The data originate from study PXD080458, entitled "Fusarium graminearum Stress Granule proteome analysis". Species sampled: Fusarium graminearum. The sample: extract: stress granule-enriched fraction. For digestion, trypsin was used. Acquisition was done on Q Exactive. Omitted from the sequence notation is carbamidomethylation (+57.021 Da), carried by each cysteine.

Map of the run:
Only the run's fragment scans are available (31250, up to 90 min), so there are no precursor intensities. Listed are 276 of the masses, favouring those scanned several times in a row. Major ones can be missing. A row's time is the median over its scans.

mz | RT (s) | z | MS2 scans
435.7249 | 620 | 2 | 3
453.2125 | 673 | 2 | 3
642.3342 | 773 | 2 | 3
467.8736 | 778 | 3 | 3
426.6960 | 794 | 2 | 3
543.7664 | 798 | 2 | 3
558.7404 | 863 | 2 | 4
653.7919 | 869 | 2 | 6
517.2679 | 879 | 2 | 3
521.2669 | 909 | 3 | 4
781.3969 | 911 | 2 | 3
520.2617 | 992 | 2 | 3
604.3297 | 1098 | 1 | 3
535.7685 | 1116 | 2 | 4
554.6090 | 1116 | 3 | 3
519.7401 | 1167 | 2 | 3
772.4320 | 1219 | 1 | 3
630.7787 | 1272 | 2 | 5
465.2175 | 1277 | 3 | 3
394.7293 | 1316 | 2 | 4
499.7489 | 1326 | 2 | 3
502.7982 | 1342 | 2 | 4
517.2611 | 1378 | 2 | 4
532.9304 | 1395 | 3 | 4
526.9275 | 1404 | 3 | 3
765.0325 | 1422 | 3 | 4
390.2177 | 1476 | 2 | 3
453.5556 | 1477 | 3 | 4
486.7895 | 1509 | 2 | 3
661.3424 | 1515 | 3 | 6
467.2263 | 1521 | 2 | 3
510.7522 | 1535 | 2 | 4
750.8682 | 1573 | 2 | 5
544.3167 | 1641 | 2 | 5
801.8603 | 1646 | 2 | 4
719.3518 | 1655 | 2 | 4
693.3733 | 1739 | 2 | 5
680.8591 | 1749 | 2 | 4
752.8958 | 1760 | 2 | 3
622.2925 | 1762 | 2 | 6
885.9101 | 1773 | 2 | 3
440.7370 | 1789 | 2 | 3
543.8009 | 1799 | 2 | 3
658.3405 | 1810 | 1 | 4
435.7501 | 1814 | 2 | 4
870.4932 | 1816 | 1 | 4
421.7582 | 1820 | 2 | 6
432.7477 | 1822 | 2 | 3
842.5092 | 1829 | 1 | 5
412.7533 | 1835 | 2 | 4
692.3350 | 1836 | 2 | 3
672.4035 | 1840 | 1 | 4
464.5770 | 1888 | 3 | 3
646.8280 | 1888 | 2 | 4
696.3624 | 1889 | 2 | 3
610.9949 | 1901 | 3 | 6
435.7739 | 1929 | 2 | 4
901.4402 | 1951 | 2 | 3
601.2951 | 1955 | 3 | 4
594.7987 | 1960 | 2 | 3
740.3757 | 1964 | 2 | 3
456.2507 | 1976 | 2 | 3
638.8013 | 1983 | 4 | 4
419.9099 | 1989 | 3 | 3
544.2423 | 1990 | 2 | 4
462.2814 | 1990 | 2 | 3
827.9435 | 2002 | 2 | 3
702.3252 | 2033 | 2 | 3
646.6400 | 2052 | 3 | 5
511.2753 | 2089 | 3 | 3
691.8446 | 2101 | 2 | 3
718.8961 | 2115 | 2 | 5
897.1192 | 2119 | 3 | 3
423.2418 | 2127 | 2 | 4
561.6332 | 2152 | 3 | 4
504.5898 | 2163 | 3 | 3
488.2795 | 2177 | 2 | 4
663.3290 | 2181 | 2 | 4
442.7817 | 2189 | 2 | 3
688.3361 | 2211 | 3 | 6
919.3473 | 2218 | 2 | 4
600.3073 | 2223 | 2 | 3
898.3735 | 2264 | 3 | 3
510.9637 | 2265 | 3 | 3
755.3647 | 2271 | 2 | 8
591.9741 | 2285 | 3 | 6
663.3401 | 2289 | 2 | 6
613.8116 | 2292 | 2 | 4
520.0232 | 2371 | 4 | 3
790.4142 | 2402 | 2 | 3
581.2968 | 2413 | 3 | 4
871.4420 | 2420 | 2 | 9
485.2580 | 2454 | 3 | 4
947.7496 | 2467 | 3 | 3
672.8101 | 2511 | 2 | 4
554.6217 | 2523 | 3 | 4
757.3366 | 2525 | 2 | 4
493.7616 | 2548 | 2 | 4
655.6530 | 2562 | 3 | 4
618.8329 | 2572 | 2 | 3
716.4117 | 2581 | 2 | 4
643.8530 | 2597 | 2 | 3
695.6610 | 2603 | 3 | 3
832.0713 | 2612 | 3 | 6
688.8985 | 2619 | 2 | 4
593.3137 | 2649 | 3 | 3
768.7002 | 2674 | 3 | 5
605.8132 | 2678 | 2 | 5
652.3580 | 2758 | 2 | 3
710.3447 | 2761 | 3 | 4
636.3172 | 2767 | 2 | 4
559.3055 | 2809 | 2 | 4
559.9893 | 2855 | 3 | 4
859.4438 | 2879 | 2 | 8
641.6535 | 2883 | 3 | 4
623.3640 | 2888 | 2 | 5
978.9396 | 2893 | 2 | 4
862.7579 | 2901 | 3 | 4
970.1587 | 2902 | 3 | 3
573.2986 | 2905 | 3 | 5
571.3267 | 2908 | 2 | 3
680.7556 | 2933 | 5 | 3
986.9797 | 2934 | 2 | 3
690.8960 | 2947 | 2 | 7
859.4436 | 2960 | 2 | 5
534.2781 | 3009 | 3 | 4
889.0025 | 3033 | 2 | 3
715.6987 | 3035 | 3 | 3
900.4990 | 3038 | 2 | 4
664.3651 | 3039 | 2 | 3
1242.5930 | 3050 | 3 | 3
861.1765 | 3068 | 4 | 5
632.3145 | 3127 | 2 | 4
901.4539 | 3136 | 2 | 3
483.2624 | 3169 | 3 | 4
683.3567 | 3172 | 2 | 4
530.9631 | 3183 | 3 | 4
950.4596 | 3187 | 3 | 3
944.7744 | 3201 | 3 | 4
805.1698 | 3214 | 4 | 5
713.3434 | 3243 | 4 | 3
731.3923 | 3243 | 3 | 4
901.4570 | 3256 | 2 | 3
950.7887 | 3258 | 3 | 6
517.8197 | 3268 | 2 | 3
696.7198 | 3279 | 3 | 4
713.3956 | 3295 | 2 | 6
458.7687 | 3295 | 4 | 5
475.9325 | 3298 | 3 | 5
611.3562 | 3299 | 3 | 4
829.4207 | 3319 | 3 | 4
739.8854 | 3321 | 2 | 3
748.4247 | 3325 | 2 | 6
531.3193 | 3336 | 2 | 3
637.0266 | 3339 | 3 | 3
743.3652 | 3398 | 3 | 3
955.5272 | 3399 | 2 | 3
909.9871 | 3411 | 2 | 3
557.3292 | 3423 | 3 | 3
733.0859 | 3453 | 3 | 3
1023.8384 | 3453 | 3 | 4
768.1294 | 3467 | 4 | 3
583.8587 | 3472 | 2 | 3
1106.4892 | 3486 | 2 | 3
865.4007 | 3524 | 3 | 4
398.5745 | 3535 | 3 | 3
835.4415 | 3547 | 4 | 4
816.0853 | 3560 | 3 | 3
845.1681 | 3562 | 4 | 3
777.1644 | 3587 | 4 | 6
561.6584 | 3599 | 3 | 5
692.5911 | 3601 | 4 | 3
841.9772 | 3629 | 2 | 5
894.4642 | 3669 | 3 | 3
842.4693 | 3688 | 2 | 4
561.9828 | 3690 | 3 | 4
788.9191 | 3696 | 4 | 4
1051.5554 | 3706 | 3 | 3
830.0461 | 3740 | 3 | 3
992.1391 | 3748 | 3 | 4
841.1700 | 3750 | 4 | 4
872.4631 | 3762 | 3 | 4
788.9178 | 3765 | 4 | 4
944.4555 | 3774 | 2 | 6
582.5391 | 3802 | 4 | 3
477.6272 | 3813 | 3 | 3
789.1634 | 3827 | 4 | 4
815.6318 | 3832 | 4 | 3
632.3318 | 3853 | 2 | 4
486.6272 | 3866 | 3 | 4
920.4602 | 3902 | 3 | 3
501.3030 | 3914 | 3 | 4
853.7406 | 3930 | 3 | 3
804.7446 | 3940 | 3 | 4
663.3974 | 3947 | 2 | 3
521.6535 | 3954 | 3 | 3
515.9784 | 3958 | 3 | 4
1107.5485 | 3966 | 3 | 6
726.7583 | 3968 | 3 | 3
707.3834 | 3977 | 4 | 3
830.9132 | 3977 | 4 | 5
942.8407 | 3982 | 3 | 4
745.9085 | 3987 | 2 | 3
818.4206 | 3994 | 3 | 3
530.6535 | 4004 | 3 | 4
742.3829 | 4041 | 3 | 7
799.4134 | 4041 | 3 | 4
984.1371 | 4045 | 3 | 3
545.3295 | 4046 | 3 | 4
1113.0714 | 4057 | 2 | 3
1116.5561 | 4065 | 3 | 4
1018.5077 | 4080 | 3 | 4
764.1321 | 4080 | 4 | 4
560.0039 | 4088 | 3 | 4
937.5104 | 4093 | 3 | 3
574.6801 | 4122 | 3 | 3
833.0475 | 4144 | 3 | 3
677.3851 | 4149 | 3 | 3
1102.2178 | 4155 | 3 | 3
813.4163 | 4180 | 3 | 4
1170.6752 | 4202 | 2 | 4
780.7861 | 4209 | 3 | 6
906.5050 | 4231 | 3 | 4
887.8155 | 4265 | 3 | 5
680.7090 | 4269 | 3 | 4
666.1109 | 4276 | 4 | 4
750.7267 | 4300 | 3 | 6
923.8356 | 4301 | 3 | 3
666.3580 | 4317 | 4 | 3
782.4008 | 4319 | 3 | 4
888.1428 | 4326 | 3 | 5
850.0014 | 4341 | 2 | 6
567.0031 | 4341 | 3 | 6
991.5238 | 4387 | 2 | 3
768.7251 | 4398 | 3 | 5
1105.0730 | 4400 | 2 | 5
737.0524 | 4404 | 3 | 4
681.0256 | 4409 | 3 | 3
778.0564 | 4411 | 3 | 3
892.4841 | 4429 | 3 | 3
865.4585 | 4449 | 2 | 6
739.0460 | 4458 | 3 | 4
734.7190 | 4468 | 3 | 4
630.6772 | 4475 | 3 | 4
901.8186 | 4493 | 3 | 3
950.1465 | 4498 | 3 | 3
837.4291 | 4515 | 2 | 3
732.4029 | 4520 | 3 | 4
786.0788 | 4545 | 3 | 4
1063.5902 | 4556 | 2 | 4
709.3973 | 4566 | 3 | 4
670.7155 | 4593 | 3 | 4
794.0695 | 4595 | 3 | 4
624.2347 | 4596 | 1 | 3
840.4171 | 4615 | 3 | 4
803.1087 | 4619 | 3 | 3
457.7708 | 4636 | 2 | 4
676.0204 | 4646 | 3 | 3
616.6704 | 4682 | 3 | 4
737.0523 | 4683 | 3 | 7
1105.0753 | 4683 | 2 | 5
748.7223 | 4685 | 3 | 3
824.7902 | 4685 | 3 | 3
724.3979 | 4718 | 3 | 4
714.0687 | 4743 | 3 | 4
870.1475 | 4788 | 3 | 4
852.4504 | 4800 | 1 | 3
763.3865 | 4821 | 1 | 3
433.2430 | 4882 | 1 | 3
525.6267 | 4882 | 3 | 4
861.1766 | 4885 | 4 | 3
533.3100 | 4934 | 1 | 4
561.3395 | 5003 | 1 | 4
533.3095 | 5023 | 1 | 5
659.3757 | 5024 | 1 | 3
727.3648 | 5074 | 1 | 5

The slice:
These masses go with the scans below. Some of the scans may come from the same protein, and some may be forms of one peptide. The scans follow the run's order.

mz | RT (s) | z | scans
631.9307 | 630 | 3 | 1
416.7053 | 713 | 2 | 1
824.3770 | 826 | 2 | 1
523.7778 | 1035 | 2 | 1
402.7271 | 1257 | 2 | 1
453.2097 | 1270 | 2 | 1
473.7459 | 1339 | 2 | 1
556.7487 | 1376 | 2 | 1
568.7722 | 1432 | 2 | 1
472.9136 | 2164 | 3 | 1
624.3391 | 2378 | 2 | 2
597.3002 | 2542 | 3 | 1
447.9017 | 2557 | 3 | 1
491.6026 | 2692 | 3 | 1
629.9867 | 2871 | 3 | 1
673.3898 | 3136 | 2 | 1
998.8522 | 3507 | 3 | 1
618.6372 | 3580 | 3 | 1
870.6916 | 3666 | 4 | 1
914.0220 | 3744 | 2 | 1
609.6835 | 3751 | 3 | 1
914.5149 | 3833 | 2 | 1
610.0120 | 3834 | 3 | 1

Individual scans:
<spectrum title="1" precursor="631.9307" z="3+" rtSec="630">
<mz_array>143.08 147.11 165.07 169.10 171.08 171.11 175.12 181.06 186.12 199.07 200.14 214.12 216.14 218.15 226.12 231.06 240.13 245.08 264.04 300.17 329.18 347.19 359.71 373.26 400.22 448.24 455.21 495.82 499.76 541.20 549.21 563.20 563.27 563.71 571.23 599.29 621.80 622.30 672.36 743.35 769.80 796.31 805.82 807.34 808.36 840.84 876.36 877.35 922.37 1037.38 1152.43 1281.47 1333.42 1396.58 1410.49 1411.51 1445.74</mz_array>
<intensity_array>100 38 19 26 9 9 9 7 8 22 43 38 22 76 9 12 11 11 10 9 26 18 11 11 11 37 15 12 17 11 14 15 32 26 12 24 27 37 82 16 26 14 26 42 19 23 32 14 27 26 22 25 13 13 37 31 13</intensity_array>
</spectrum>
What it could be: {"AAAAAKEEDDDDEDTEAK": 0.99}
Source protein: C2H2-type domain-containing protein (FUG_LOCUS34916, A0A2H3G0H1, Gibberella zeae)
Fragment ions:
143.08,b2
147.11,y1
186.12,a3
200.14,y2-H2O
214.12,b3
218.15,y2
231.06,internal-DD
245.08,internal-ED
329.18,y3-H2O
347.19,y3
400.22,internal-AAKE
448.24,y4
563.27,y5
769.80,y13++
796.31,y14-H2O++
807.34,y7
840.84,y15++
876.36,y16++
922.37,y8
1037.38,y9
1152.43,y10
1281.47,y11
1410.49,y12

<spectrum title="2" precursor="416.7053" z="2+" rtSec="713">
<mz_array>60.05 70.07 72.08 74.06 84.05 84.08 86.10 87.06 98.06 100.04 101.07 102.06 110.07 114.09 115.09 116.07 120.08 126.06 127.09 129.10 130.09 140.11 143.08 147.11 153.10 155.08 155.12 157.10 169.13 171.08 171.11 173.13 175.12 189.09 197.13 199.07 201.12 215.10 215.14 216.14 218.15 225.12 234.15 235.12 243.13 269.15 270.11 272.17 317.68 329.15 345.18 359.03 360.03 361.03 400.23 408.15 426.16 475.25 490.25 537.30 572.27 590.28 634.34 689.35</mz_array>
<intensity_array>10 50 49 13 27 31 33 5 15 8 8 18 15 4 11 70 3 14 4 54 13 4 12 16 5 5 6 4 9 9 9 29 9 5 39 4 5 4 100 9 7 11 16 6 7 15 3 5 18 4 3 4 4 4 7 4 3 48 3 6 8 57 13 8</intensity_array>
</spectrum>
What it could be: {"IEDQEAK": 0.60}
Source protein: C2H2-type domain-containing protein (FUG_LOCUS34916, A0A2H3G0H1, Gibberella zeae), if the peptide is right
Fragment ions:
84.05,immonium E-H2O
84.08,immonium K-NH3
86.10,immonium L/I
101.07,immonium Q
102.06,immonium E
129.10,y1-H2O
130.09,y1-NH3
147.11,y1
201.12,y2-NH3
215.14,a2
218.15,y2
225.12,b2-H2O
243.13,b2
329.15,internal-QEA
475.25,y4
572.27,y5-H2O
590.28,y5

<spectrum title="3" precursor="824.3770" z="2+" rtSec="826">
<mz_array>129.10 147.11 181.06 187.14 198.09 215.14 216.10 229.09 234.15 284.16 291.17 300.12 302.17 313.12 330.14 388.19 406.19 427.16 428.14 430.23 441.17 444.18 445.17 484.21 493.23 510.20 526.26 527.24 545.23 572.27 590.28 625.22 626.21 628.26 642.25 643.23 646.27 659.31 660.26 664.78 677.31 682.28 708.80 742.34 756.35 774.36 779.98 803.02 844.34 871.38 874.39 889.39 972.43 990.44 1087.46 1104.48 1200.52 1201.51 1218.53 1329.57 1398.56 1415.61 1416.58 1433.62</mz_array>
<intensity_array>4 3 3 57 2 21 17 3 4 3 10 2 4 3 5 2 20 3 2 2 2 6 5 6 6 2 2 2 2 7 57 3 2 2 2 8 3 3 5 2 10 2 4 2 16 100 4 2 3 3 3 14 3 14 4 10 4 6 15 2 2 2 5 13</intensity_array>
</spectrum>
What it could be: {"TISQNNTDPSPSN[+0.9840]GSK": 0.98}
Source protein: Thymidylate synthase (FUG_LOCUS257824, A0A4E9DYF5, Gibberella zeae)
Fragment ions:
129.10,y1-H2O
147.11,y1
187.14,a2
198.09,internal-SQ-H2O
215.14,b2
216.10,internal-SQ
229.09,internal-NN
234.15,y2
284.16,b3-H2O
291.17,y3
300.12,internal-DPS
302.17,b3
330.14,internal-SQN
388.19,y4-H2O
406.19,y4
430.23,b4
445.17,internal-NNTD
484.21,internal-PSPSN[+0.9840]
493.23,y5
526.26,b5-H2O
572.27,y6-H2O
590.28,y6
659.31,y7-H2O
677.31,y7
708.80,y14-NH3++
742.34,b7-NH3
756.35,y8-H2O
774.36,y8
871.38,y9-H2O
874.39,b8
889.39,y9
972.43,y10-H2O
990.44,y10
1087.46,y11-NH3
1104.48,y11
1200.52,y12-H2O
1201.51,y12-H2O isotope
1218.53,y12
1415.61,y14-H2O
1433.62,y14

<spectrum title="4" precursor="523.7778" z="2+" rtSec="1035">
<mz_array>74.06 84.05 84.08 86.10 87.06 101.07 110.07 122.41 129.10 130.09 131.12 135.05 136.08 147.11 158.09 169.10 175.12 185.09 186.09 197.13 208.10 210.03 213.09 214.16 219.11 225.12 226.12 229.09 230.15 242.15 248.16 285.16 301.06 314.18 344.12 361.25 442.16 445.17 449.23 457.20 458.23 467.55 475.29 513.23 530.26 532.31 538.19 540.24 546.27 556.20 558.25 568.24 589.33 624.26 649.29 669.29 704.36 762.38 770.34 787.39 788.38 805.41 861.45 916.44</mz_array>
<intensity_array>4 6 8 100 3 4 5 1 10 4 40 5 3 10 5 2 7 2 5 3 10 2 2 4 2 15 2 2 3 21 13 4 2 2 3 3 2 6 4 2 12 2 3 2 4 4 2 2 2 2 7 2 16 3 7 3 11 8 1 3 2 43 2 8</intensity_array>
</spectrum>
What it could be: {"LQTDGGNITK": 0.99}
Source protein: C2H2-type domain-containing protein (FUG_LOCUS34916, A0A2H3G0H1, Gibberella zeae)
Fragment ions:
74.06,immonium T
84.05,immonium Q-NH3
84.08,immonium K-NH3
86.10,immonium L/I
87.06,immonium N
101.07,immonium Q
129.10,y1-H2O
130.09,y1-NH3
147.11,y1
214.16,a2
225.12,b2-NH3
229.09,internal-GGN
230.15,y2-H2O
242.15,b2
248.16,y2
285.16,internal-GNI
344.12,internal-DGGN
361.25,y3
475.29,y4
532.31,y5
589.33,y6
669.29,b7-NH3
704.36,y7
788.38,y8-NH3
805.41,y8
916.44,y9-NH3

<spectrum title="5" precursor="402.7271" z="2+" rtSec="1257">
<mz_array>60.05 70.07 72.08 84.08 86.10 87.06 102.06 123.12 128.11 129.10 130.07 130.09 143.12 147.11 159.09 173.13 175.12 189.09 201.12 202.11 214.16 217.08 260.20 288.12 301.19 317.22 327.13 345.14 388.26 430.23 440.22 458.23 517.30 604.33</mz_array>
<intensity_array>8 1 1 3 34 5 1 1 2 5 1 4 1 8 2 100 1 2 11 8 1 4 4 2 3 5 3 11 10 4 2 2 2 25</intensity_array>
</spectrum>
What it could be: {"SLSEAGIK": 0.99}
Source protein: Thymidylate synthase (FUG_LOCUS257824, A0A4E9DYF5, Gibberella zeae)
Fragment ions:
60.05,a1
84.08,immonium K-NH3
86.10,immonium L/I
102.06,immonium E
129.10,y1-H2O
130.09,y1-NH3
147.11,y1
173.13,a2
189.09,internal-SE-CO
201.12,b2
217.08,internal-SE
260.20,y2
288.12,internal-SEA
317.22,y3
345.14,internal-SEAG
388.26,y4
517.30,y5
604.33,y6

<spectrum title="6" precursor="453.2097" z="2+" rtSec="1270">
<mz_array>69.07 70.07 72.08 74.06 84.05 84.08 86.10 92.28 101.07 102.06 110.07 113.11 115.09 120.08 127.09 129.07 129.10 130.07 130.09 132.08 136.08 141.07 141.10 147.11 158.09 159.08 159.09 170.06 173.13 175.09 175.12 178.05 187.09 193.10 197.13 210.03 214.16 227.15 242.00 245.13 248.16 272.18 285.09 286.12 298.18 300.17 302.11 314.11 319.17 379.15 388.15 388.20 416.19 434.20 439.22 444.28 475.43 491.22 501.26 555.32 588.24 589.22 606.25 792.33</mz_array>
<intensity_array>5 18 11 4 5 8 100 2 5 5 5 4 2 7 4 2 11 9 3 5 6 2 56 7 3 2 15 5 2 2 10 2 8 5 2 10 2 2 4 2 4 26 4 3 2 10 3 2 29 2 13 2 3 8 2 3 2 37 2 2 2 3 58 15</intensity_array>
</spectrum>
What it could be: {"IWDGN[+0.9840]GSR": 0.99}
Source protein: Thymidylate synthase (FUG_LOCUS257824, A0A4E9DYF5, Gibberella zeae)
Fragment ions:
86.10,immonium L/I
158.09,y1-NH3
159.09,immonium W
175.12,y1
245.13,y2-NH3
272.18,a2
300.17,b2
302.11,internal-WD
319.17,y3
388.15,y7-NH3++
416.19,y4-H2O
434.20,y4
491.22,y5
588.24,y6-H2O
589.22,y6-NH3
606.25,y6
792.33,y7

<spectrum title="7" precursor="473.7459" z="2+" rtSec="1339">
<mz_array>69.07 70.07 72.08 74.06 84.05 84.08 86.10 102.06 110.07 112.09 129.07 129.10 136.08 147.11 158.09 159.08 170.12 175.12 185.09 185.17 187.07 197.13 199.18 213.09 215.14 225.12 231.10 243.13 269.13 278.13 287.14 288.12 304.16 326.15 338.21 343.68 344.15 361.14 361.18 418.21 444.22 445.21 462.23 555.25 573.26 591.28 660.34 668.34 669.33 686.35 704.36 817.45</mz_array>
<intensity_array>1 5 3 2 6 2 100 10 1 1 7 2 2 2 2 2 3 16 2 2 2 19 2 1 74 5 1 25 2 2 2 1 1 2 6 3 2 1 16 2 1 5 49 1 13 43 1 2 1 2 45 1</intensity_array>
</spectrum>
What it could be: {"EILETGER": 0.99}
Source protein: Thymidylate synthase (FUG_LOCUS257824, A0A4E9DYF5, Gibberella zeae)
Fragment ions:
74.06,immonium T
84.05,immonium E-H2O
86.10,immonium L/I
102.06,a1
112.09,immonium R-NH3
158.09,y1-NH3
159.08,internal-TG
175.12,y1
187.07,internal-GE
213.09,internal-ET-H2O
215.14,a2
225.12,b2-H2O
231.10,internal-ET
243.13,b2
287.14,y2-NH3
288.12,internal-ETG
304.16,y2
338.21,b3-H2O
343.68,y6-H2O++
344.15,y3-NH3
361.18,y3
444.22,y4-H2O
445.21,y4-NH3
462.23,y4
573.26,y5-H2O
591.28,y5
686.35,y6-H2O
704.36,y6
817.45,y7

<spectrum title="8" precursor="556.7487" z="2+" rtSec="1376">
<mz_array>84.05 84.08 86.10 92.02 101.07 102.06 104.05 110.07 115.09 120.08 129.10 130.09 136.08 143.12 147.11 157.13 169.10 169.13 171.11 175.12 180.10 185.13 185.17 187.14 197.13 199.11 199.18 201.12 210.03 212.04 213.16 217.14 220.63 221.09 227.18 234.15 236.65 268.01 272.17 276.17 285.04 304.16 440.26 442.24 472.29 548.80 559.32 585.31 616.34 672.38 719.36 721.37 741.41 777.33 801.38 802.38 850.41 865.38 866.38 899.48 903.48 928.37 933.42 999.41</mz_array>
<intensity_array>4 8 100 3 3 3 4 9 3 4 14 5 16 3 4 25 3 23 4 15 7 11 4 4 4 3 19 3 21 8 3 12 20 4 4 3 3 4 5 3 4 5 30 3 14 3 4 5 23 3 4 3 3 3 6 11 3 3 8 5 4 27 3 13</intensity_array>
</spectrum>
What it could be: no confident match

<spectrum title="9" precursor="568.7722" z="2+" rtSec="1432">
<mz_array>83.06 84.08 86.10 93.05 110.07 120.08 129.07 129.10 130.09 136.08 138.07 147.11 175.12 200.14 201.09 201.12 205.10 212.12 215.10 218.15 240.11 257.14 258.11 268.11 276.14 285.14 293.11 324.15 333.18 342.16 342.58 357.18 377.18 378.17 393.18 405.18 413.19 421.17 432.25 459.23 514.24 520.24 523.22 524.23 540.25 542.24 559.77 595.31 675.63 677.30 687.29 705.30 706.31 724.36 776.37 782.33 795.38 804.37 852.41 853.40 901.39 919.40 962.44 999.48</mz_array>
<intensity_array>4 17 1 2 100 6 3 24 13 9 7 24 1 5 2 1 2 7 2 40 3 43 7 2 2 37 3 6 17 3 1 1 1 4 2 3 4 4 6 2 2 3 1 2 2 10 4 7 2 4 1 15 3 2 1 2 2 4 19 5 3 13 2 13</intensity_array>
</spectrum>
What it could be: {"HFGAEYVDAK": 0.99}
Source protein: Thymidylate synthase (FUG_LOCUS257824, A0A4E9DYF5, Gibberella zeae)
Fragment ions:
84.08,immonium K-NH3
110.07,immonium H
120.08,immonium F
129.07,internal-GA
129.10,y1-H2O
130.09,y1-NH3
136.08,immonium Y
147.11,y1
200.14,y2-H2O
201.09,internal-AE
201.12,y2-NH3
205.10,internal-FG
215.10,internal-VD
218.15,y2
257.14,a2
258.11,internal-GAE
276.14,internal-FGA
285.14,b2
293.11,internal-EY
324.15,b3-H2O
333.18,y3
342.16,b3
378.17,internal-YVD
405.18,internal-FGAE
413.19,b4
421.17,internal-GAEY
432.25,y4
514.24,a5
524.23,b5-H2O
542.24,b5
559.77,parent-H2O++
595.31,y5
677.30,a6
687.29,b6-H2O
705.30,b6
724.36,y6
776.37,a7
804.37,b7
852.41,y8
901.39,b8-H2O
919.40,b8
999.48,y9

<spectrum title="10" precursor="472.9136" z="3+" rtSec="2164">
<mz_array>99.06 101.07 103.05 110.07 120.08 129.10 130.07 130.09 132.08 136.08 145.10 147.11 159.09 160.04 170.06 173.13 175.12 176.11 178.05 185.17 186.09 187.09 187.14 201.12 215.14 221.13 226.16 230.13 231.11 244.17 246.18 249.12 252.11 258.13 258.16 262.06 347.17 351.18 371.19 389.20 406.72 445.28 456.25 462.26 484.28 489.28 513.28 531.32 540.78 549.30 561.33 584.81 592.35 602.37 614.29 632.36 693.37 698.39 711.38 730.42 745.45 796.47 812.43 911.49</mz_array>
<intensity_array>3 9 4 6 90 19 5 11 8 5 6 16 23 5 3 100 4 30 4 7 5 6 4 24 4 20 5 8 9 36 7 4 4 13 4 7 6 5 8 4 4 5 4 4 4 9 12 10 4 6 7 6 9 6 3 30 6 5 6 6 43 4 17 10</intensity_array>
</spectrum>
What it could be: {"FTAWVNHVESVK": 0.99}
Source protein: Uncharacterized protein (FUG_LOCUS431529, A0A4U9FE68, Gibberella zeae)
Fragment ions:
110.07,immonium H
120.08,immonium F
129.10,y1-H2O
130.09,y1-NH3
147.11,y1
159.09,immonium W
221.13,a2
231.11,b2-H2O
246.18,y2
249.12,b2
351.18,internal-VNH
406.72,y7++
456.25,y8++
462.26,y4
540.78,y9-NH3++
549.30,y9++
561.33,y5
584.81,y10++
698.39,y6
812.43,y7
911.49,y8

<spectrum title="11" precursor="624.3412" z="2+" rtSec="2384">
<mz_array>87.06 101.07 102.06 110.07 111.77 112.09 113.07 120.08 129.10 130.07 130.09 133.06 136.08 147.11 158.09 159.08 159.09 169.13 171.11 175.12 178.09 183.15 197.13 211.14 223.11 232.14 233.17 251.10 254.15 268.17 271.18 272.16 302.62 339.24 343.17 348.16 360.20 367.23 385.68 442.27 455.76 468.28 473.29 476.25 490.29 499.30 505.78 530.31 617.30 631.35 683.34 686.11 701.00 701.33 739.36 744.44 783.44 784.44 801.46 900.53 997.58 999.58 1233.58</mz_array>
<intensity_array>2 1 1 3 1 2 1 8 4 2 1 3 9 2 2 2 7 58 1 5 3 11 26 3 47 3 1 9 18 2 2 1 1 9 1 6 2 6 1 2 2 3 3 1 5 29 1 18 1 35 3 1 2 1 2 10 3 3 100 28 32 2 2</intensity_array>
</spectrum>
What it could be: {"SYPVGLTGLQGR": 0.99}
Source protein: Uncharacterized protein (FUG_LOCUS431529, A0A4U9FE68, Gibberella zeae)
Fragment ions:
101.07,immonium Q
112.09,immonium R-NH3
136.08,immonium Y
158.09,y1-NH3
169.13,internal-PV-CO
171.11,internal-GL
175.12,y1
197.13,internal-PV
223.11,a2
232.14,y2
251.10,b2
254.15,internal-PVG
343.17,y3-NH3
348.16,b3
360.20,y3
367.23,internal-PVGL
468.28,internal-PVGLT
473.29,y4
490.29,y10-H2O++
499.30,y10++
530.31,y5
631.35,y6
744.44,y7
783.44,y8-H2O
784.44,y8-NH3
801.46,y8
900.53,y9
997.58,y10

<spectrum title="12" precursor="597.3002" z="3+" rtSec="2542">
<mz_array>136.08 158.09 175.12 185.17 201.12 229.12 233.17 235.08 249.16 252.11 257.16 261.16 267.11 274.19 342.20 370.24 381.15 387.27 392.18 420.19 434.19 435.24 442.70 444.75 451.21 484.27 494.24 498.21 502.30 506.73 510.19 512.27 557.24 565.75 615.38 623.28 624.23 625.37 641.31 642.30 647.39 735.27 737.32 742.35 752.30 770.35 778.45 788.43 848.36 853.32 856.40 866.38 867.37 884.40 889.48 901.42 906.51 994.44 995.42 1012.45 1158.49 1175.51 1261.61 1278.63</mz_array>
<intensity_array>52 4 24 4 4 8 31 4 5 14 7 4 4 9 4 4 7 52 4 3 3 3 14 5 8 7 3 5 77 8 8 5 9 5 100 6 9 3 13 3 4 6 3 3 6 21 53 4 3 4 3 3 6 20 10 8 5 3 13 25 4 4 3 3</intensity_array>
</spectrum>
What it could be: {"FINHEENQYLDLVR": 0.99}
Source protein: Thymidylate synthase (FUG_LOCUS257824, A0A4E9DYF5, Gibberella zeae)
Fragment ions:
136.08,immonium Y
158.09,y1-NH3
175.12,y1
201.12,internal-LD-CO
229.12,internal-LD
233.17,a2
252.11,internal-NH
257.16,y2-NH3
261.16,b2
267.11,internal-HE
274.19,y2
342.20,internal-LDL
370.24,y3-NH3
381.15,internal-NHE
387.27,y3
392.18,internal-YLD
434.19,b7-NH3++
442.70,b7++
444.75,y7-H2O++
484.27,a4
494.24,internal-INHE
498.21,b8-NH3++
502.30,y4
506.73,b8++
510.19,internal-NHEE
512.27,b4
615.38,y5
641.31,b5
770.35,b6
778.45,y6
856.40,a7
866.38,b7-H2O
867.37,b7-NH3
884.40,b7
889.48,y7-NH3
906.51,y7
994.44,b8-H2O
995.42,b8-NH3
1012.45,b8
1158.49,b9-NH3
1175.51,b9
1261.61,y10-NH3
1278.63,y10

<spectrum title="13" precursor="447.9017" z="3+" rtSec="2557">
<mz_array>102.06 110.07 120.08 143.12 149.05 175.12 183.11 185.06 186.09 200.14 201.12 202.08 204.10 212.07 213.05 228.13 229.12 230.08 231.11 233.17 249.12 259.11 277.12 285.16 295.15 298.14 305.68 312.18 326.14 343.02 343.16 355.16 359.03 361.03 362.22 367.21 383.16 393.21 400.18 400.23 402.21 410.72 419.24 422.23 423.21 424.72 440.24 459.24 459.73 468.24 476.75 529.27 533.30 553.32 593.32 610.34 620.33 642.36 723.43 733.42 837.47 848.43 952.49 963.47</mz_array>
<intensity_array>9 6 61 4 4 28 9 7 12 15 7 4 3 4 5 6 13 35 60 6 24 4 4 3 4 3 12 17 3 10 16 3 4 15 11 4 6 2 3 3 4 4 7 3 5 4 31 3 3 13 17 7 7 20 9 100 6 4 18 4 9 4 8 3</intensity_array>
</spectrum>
What it could be: {"EFLDNLGLQHR": 0.99}
Source protein: Thymidylate synthase (FUG_LOCUS257824, A0A4E9DYF5, Gibberella zeae)
Fragment ions:
102.06,a1
110.07,immonium H
120.08,immonium F
175.12,y1
200.14,internal-NL-CO
201.12,internal-LD-CO
202.08,internal-DN-CO
228.13,internal-NL
229.12,internal-LD
230.08,internal-DN
249.12,a2
259.11,b2-H2O
277.12,b2
285.16,internal-NLG
295.15,y2-NH3
305.68,y5++
312.18,y2
343.16,internal-LDN
362.22,y6++
400.18,internal-DNLG
410.72,y7-NH3++
419.24,y7++
423.21,y3-NH3
440.24,y3
468.24,y8-NH3++
476.75,y8++
533.30,y9++
553.32,y4
593.32,y5-NH3
610.34,y5
723.43,y6
837.47,y7
952.49,y8

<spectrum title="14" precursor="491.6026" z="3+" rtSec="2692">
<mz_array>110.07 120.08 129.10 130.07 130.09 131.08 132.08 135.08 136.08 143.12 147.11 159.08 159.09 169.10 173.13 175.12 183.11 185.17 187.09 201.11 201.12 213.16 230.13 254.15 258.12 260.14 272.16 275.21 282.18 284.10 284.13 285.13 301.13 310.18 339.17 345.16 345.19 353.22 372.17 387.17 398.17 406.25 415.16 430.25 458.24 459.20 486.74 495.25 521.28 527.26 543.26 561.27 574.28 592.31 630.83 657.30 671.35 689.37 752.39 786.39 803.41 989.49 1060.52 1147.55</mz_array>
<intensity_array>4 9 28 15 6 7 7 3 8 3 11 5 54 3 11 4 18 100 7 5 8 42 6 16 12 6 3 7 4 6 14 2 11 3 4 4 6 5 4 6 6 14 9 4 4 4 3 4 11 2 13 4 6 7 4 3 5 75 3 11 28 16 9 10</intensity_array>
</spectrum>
What it could be: {"LVLSAWNPADMKK": 0.99}
Source protein: Thymidylate synthase (FUG_LOCUS257824, A0A4E9DYF5, Gibberella zeae)
Fragment ions:
129.10,y1-H2O
130.09,y1-NH3
131.08,internal-SA-CO
147.11,y1
159.08,internal-SA
159.09,immonium W
169.10,internal-PA
173.13,internal-LS-CO
183.11,internal-LS-H2O
185.17,a2
201.12,internal-LS
213.16,b2
230.13,internal-AW-CO
254.15,internal-LSA-H2O
258.12,internal-AW
260.14,internal-MK
272.16,internal-LSA
275.21,y2
301.13,internal-WN
345.16,internal-SAW
372.17,internal-AWN
398.17,internal-NPAD
406.25,y3
415.16,internal-PADM
458.24,internal-LSAW
459.20,internal-SAWN
486.74,y8-NH3++
495.25,y8++
521.28,y4
543.26,internal-PADMK
574.28,y10++
592.31,y5
630.83,y11++
671.35,y6-H2O
689.37,y6
786.39,y7-NH3
803.41,y7
989.49,y8
1060.52,y9
1147.55,y10

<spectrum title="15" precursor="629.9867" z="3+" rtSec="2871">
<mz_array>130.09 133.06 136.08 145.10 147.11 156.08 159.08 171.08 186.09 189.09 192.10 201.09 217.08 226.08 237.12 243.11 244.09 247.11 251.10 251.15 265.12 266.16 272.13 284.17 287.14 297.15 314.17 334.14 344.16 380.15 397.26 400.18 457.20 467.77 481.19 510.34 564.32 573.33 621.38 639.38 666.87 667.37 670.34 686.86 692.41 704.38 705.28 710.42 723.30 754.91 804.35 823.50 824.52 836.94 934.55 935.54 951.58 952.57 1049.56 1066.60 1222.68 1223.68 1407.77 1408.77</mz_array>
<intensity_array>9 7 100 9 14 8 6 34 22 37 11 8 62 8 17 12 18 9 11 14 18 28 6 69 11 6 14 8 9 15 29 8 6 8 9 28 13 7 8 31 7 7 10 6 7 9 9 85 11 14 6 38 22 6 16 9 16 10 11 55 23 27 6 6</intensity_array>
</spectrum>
What it could be: {"TDYTGQGVDQLAEIIHK": 0.99}
Source protein: Thymidylate synthase (FUG_LOCUS257824, A0A4E9DYF5, Gibberella zeae)
Fragment ions:
130.09,y1-NH3
136.08,immonium Y
147.11,y1
159.08,internal-TG
186.09,internal-GQ
189.09,a2
201.09,internal-AE
217.08,b2
237.12,internal-YT-CO
243.11,internal-GQG
244.09,internal-DQ
247.11,internal-YT-H2O
251.15,internal-IH
265.12,internal-YT
266.16,y2-H2O
272.13,internal-GVD
284.17,y2
287.14,internal-TGQ
314.17,internal-LAE
344.16,internal-TGQG
380.15,b3
397.26,y3
400.18,internal-QGVD
467.77,y8-NH3++
481.19,b4
510.34,y4
621.38,y5-H2O
639.38,y5
666.87,y12-H2O++
667.37,y12-H2O++ isotope
692.41,y6-H2O
704.38,y13++
705.28,b7-H2O
710.42,y6
723.30,b7
754.91,y14++
804.35,b8-H2O
823.50,y7
1049.56,y9-NH3
1066.60,y9
1222.68,y11
1223.68,y11 isotope
1407.77,y13
1408.77,y13 isotope

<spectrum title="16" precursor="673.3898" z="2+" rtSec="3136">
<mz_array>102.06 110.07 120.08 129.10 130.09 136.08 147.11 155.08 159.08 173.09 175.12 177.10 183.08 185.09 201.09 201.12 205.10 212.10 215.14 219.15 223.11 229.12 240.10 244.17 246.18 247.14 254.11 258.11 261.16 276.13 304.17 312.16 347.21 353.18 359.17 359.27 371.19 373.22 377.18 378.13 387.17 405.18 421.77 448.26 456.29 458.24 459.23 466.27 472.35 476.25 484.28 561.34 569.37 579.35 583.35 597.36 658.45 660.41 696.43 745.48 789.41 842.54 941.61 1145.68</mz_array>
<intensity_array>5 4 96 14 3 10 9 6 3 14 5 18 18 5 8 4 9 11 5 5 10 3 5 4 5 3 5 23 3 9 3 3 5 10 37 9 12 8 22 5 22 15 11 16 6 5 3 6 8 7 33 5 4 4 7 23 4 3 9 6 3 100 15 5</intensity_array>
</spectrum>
What it could be: {"EAGFVPSSVLIVK": 0.99}
Source protein: C2H2-type domain-containing protein (FUG_LOCUS34916, A0A2H3G0H1, Gibberella zeae)
Fragment ions:
102.06,a1
120.08,immonium F
129.10,y1-H2O
130.09,y1-NH3
147.11,y1
173.09,a2
177.10,internal-GF-CO
183.08,b2-H2O
185.09,internal-PS
201.09,b2
205.10,internal-GF
219.15,internal-FV-CO
240.10,b3-H2O
246.18,y2
247.14,internal-FV
258.11,b3
276.13,internal-AGF
304.17,internal-GFV
359.27,y3
371.19,internal-VPSS
377.18,a4
387.17,b4-H2O
405.18,b4
421.77,y8++
472.35,y4
484.28,internal-PSSVL
597.36,internal-PSSVLI
658.45,y6
745.48,y7
842.54,y8
941.61,y9

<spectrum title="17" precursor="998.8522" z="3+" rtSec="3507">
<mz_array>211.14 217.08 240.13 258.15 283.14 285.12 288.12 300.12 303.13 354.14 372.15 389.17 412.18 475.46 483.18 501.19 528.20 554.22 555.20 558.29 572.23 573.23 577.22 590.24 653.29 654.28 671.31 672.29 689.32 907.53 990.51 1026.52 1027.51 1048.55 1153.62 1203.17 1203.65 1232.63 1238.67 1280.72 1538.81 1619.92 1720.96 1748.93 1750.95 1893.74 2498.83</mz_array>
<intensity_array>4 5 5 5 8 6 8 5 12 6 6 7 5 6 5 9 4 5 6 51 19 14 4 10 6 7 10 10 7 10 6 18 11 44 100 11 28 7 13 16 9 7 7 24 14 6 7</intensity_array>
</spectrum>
What it could be: {"SNTSEAVPLPVCALRPLYPEIEPNAEK": 0.90}
Source protein: Uncharacterized protein (FUG_LOCUS431529, A0A4U9FE68, Gibberella zeae)
Fragment ions:
211.14,internal-PL
217.08,internal-SE
258.15,y2-H2O
283.14,internal-PNA
285.12,b3-H2O
288.12,internal-SEA
303.13,b3
372.15,b4-H2O
389.17,internal-TSEA
412.18,internal-EPNA
501.19,b5-H2O
558.29,y5
572.23,b6-H2O
590.24,b6
671.31,b7-H2O
672.29,b7-NH3
1026.52,y9
1048.55,y18++
1153.62,y20++
1238.67,y22++
1538.81,y13-NH3

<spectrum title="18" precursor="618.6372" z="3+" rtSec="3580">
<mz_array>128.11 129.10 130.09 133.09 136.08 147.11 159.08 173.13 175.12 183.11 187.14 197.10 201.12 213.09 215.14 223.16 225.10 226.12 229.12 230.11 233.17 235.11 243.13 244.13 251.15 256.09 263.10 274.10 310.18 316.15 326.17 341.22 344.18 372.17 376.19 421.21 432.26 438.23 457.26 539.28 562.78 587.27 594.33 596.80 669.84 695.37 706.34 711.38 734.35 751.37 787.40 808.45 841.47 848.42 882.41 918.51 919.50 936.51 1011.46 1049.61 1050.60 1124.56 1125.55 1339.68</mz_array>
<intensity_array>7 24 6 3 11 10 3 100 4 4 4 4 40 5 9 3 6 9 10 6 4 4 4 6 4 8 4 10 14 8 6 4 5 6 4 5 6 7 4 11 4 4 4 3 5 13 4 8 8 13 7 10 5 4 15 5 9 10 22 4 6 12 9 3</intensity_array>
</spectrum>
What it could be: {"ASDLETLIEMGFDKER": 0.99}
Source protein: C2H2-type domain-containing protein (FUG_LOCUS34916, A0A2H3G0H1, Gibberella zeae)
Fragment ions:
159.08,b2
175.12,y1
256.09,b3-H2O
274.10,b3
326.17,internal-LET-H2O
344.18,internal-LET
376.19,y6++
432.26,y3
562.78,y9++
669.84,y11++
734.35,y12++
751.37,y6
848.42,y14++
882.41,y7
1011.46,y8
1124.56,y9
Further peaks fit a co-eluting peptide: SIDLDKDFIFSHIQLGVTQYK (4+, m/z 617.58): y1 147.11, b2 201.12, y2 310.18, b3 316.15, y3 438.23, y4 539.28, y6 695.37, y7 808.45, y8 936.51

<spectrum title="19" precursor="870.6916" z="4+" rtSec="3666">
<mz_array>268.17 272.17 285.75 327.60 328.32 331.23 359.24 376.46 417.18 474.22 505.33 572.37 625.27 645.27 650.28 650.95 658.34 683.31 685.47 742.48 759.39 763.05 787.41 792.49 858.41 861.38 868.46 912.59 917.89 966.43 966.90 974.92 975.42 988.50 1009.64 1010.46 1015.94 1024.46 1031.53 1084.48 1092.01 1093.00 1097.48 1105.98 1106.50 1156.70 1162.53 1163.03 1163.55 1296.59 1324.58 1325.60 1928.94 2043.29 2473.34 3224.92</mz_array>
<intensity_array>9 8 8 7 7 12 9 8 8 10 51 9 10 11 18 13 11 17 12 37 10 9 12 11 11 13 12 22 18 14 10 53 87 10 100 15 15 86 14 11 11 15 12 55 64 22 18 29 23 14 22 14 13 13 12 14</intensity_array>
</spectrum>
What it could be: {"FGDETHHTVYHPNQGNNVYIFPGLGLGAILAK": 0.90}
Source protein: Uncharacterized protein (FUG_LOCUS122181, A0A2H3HTS4, Gibberella zeae)
Fragment ions:
268.17,internal-PGL
331.23,y3
505.33,y11++
572.37,y6
625.27,internal-PNQGNN
650.28,b17+++
683.31,b18+++
685.47,y7
742.48,y8
912.59,y10
917.89,b16++
974.92,b17++
975.42,b17++ isotope
1009.64,y11
1015.94,b18-NH3++
1024.46,b9
1097.48,b19-NH3++
1105.98,b19++
1156.70,y12
1162.53,b20++
1163.03,b20++ isotope
1324.58,b11

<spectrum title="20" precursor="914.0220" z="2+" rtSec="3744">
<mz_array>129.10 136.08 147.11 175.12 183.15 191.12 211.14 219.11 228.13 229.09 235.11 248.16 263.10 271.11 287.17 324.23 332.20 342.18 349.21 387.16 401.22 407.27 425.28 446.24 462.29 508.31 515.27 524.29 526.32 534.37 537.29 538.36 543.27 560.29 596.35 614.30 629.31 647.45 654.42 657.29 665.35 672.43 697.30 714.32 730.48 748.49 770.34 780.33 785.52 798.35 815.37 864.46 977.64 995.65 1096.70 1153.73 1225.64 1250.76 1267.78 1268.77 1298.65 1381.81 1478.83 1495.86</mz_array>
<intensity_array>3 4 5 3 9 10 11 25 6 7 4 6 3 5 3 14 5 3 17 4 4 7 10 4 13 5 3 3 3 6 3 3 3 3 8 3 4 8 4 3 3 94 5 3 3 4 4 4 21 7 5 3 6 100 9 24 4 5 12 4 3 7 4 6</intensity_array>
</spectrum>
What it could be: {"FALNNNGTPILPLLTTK": 0.99}
Source protein: Thymidylate synthase (FUG_LOCUS257824, A0A4E9DYF5, Gibberella zeae)
Fragment ions:
129.10,y1-H2O
147.11,y1
183.15,internal-PI-CO
191.12,a2
211.14,internal-PI
219.11,b2
228.13,internal-LN
229.09,internal-NN
248.16,y2
324.23,internal-PIL
332.20,b3
342.18,internal-LNN
349.21,y3
387.16,internal-NNGT
425.28,internal-TPIL
446.24,b4
462.29,y4
526.32,internal-PLLTT
534.37,internal-PILPL
560.29,b5
647.45,internal-PILPLL
654.42,y6-H2O
672.43,y6
714.32,b7-NH3
785.52,y7
815.37,b8-NH3
977.64,y9-H2O
995.65,y9
1096.70,y10
1153.73,y11
1381.81,y13
1478.83,b14
1495.86,y14

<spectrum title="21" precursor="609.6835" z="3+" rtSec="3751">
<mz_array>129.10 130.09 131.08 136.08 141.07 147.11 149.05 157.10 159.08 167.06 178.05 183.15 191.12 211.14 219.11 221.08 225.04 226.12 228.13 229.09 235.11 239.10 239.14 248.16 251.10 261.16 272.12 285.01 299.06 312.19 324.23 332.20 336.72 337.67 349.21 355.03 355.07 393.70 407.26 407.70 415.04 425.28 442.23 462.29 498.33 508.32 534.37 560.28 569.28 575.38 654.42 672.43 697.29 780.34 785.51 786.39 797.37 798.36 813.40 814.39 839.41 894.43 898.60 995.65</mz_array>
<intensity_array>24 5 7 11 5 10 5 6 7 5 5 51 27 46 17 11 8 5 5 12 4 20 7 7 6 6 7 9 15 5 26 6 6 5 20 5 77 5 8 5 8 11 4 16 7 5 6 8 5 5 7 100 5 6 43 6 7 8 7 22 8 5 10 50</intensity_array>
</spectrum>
Same neutral mass as scan 20, in a different charge state and at about the same time. The peaks in common include that scan's b5, y1, y2, y3, y4, y6, y7 and y9.
What it could be: {"FALNNNGTPILPLLTTK": 0.99}
Source protein: Thymidylate synthase (FUG_LOCUS257824, A0A4E9DYF5, Gibberella zeae)
Fragment ions:
129.10,y1-H2O
130.09,y1-NH3
131.08,internal-GT-CO
141.07,internal-GT-H2O
147.11,y1
159.08,internal-GT
183.15,internal-PI-CO
191.12,a2
211.14,internal-PI
219.11,b2
228.13,internal-LN
229.09,internal-NN
248.16,y2
312.19,internal-TPI
324.23,internal-PIL
332.20,b3
336.72,y6++
349.21,y3
425.28,internal-TPIL
462.29,y4
498.33,y9++
534.37,internal-PILPL
560.28,b5
575.38,y5
654.42,y6-H2O
672.43,y6
785.51,y7
814.39,b8-H2O
898.60,y8
995.65,y9

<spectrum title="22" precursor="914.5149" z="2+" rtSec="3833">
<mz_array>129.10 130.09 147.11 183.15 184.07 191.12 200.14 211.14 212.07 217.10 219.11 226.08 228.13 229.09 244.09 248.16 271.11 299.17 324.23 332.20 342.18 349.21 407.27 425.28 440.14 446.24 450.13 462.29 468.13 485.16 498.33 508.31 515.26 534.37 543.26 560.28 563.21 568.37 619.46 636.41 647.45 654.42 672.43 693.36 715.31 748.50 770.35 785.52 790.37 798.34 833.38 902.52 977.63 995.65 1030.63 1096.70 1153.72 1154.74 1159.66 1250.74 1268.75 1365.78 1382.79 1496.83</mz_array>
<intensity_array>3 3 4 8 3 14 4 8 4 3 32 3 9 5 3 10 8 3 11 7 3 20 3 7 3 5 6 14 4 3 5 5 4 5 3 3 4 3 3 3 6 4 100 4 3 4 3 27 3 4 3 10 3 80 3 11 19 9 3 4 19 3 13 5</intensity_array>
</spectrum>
Against scan 20, this peptide measures about 0.99 Da heavier. Shared peaks include scan 20's y2, y3, y4, y6, y7, y9, y10 and y11. Shifted by that mass: scan 20's y13 to 1382.79, y14 to 1496.83.
What it could be: {"FALNNN[+0.9840]GTPILPLLTTK": 0.99}
Source protein: Thymidylate synthase (FUG_LOCUS257824, A0A4E9DYF5, Gibberella zeae)
Fragment ions:
129.10,y1-H2O
130.09,y1-NH3
147.11,y1
183.15,internal-PI-CO
191.12,a2
200.14,internal-LN-CO
211.14,internal-PI
219.11,b2
228.13,internal-LN
229.09,internal-NN
248.16,y2
299.17,internal-ALN
324.23,internal-PIL
332.20,b3
342.18,internal-LNN
349.21,y3
425.28,internal-TPIL
446.24,b4
462.29,y4
498.33,y9++
534.37,internal-PILPL
543.26,b5-NH3
560.28,b5
647.45,internal-PILPLL
654.42,y6-H2O
672.43,y6
715.31,b7-NH3
785.52,y7
833.38,b8
995.65,y9
1096.70,y10
1153.72,y11
1250.74,y12-H2O
1268.75,y12
1365.78,y13-NH3
1382.79,y13
1496.83,y14

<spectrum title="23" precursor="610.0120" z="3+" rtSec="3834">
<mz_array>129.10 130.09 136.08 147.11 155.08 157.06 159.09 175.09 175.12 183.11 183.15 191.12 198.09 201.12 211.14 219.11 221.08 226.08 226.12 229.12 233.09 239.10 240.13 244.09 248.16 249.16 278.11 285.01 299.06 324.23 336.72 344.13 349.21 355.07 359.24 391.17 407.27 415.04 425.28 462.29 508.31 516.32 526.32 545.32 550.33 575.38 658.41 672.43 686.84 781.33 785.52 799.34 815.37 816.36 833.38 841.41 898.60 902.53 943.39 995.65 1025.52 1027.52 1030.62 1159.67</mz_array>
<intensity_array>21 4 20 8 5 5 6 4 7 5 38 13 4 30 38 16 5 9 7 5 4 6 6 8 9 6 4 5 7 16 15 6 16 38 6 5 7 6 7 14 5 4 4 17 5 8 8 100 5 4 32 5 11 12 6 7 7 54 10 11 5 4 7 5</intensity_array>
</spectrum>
Same neutral mass as scan 22, in a different charge state and at about the same time. The peaks in common include that scan's b8, y1, y2, y3, y4, y6, y7 and y9.
What it could be: {"FALNNN[+0.9840]GTPILPLLTTK": 0.65, "FALNN[+0.9840]NGTPILPLLTTK": 0.10, "FALN[+0.9840]NNGTPILPLLTTK": 0.10}
Source protein: Thymidylate synthase (FUG_LOCUS257824, A0A4E9DYF5, Gibberella zeae)
Fragment ions for the leading candidate:
129.10,y1-H2O
130.09,y1-NH3
147.11,y1
191.12,a2
219.11,b2
248.16,y2
324.23,internal-PIL
336.72,y6++
349.21,y3
425.28,internal-TPIL
462.29,y4
526.32,internal-PLLTT
575.38,y5
672.43,y6
785.52,y7
815.37,b8-H2O
816.36,b8-NH3
833.38,b8
898.60,y8
995.65,y9

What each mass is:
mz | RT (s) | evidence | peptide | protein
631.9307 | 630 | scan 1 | AAAAAKEEDDDDEDTEAK | C2H2-type domain-containing protein (A0A2H3G0H1)
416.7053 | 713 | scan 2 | IEDQEAK (uncertain) | C2H2-type domain-containing protein (A0A2H3G0H1), if the peptide is right
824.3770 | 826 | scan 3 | TISQNNTDPSPSN[+0.9840]GSK | Thymidylate synthase (A0A4E9DYF5)
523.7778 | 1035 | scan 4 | LQTDGGNITK | C2H2-type domain-containing protein (A0A2H3G0H1)
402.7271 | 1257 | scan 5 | SLSEAGIK | Thymidylate synthase (A0A4E9DYF5)
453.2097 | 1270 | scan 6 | IWDGN[+0.9840]GSR | Thymidylate synthase (A0A4E9DYF5)
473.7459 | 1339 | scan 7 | EILETGER | Thymidylate synthase (A0A4E9DYF5)
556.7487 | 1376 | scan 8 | no label | -
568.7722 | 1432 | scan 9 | HFGAEYVDAK | Thymidylate synthase (A0A4E9DYF5)
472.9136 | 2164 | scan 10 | FTAWVNHVESVK | Uncharacterized protein (A0A4U9FE68)
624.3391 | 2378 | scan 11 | SYPVGLTGLQGR | Uncharacterized protein (A0A4U9FE68)
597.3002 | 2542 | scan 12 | FINHEENQYLDLVR | Thymidylate synthase (A0A4E9DYF5)
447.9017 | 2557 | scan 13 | EFLDNLGLQHR | Thymidylate synthase (A0A4E9DYF5)
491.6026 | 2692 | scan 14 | LVLSAWNPADMKK | Thymidylate synthase (A0A4E9DYF5)
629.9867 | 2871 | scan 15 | TDYTGQGVDQLAEIIHK | Thymidylate synthase (A0A4E9DYF5)
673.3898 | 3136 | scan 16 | EAGFVPSSVLIVK | C2H2-type domain-containing protein (A0A2H3G0H1)
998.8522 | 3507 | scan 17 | SNTSEAVPLPVCALRPLYPEIEPNAEK | Uncharacterized protein (A0A4U9FE68)
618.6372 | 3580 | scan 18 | ASDLETLIEMGFDKER | C2H2-type domain-containing protein (A0A2H3G0H1)
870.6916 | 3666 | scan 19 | FGDETHHTVYHPNQGNNVYIFPGLGLGAILAK | Uncharacterized protein (A0A2H3HTS4)
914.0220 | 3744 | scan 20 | FALNNNGTPILPLLTTK | Thymidylate synthase (A0A4E9DYF5)
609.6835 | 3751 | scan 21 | FALNNNGTPILPLLTTK | Thymidylate synthase (A0A4E9DYF5)
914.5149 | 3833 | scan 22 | FALNNN[+0.9840]GTPILPLLTTK | Thymidylate synthase (A0A4E9DYF5)
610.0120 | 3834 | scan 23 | FALNNN[+0.9840]GTPILPLLTTK (uncertain) | Thymidylate synthase (A0A4E9DYF5)

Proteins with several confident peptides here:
- Scans 1, 4, 16 and 18: 4 peptides of C2H2-type domain-containing protein (FUG_LOCUS34916, A0A2H3G0H1, Gibberella zeae). These scans cover residues 2-17, 48-65, 249-258 and 305-317 of its 317 residues. Scan 2 may belong here too.
- Scans 3, 5, 6, 7, 9, 12, 13, 14, 15, 20, 21, 22 and 23: 10 peptides of Thymidylate synthase (FUG_LOCUS257824, A0A4E9DYF5, Gibberella zeae). These scans cover residues 2-39, 59-75, 98-124, 139-165 and 175-187 of its 552 residues.
- Scans 10, 11 and 17: 3 peptides of Uncharacterized protein (FUG_LOCUS431529, A0A4U9FE68, Gibberella zeae). These scans cover residues 118-129, 228-254 and 336-347 of its 354 residues.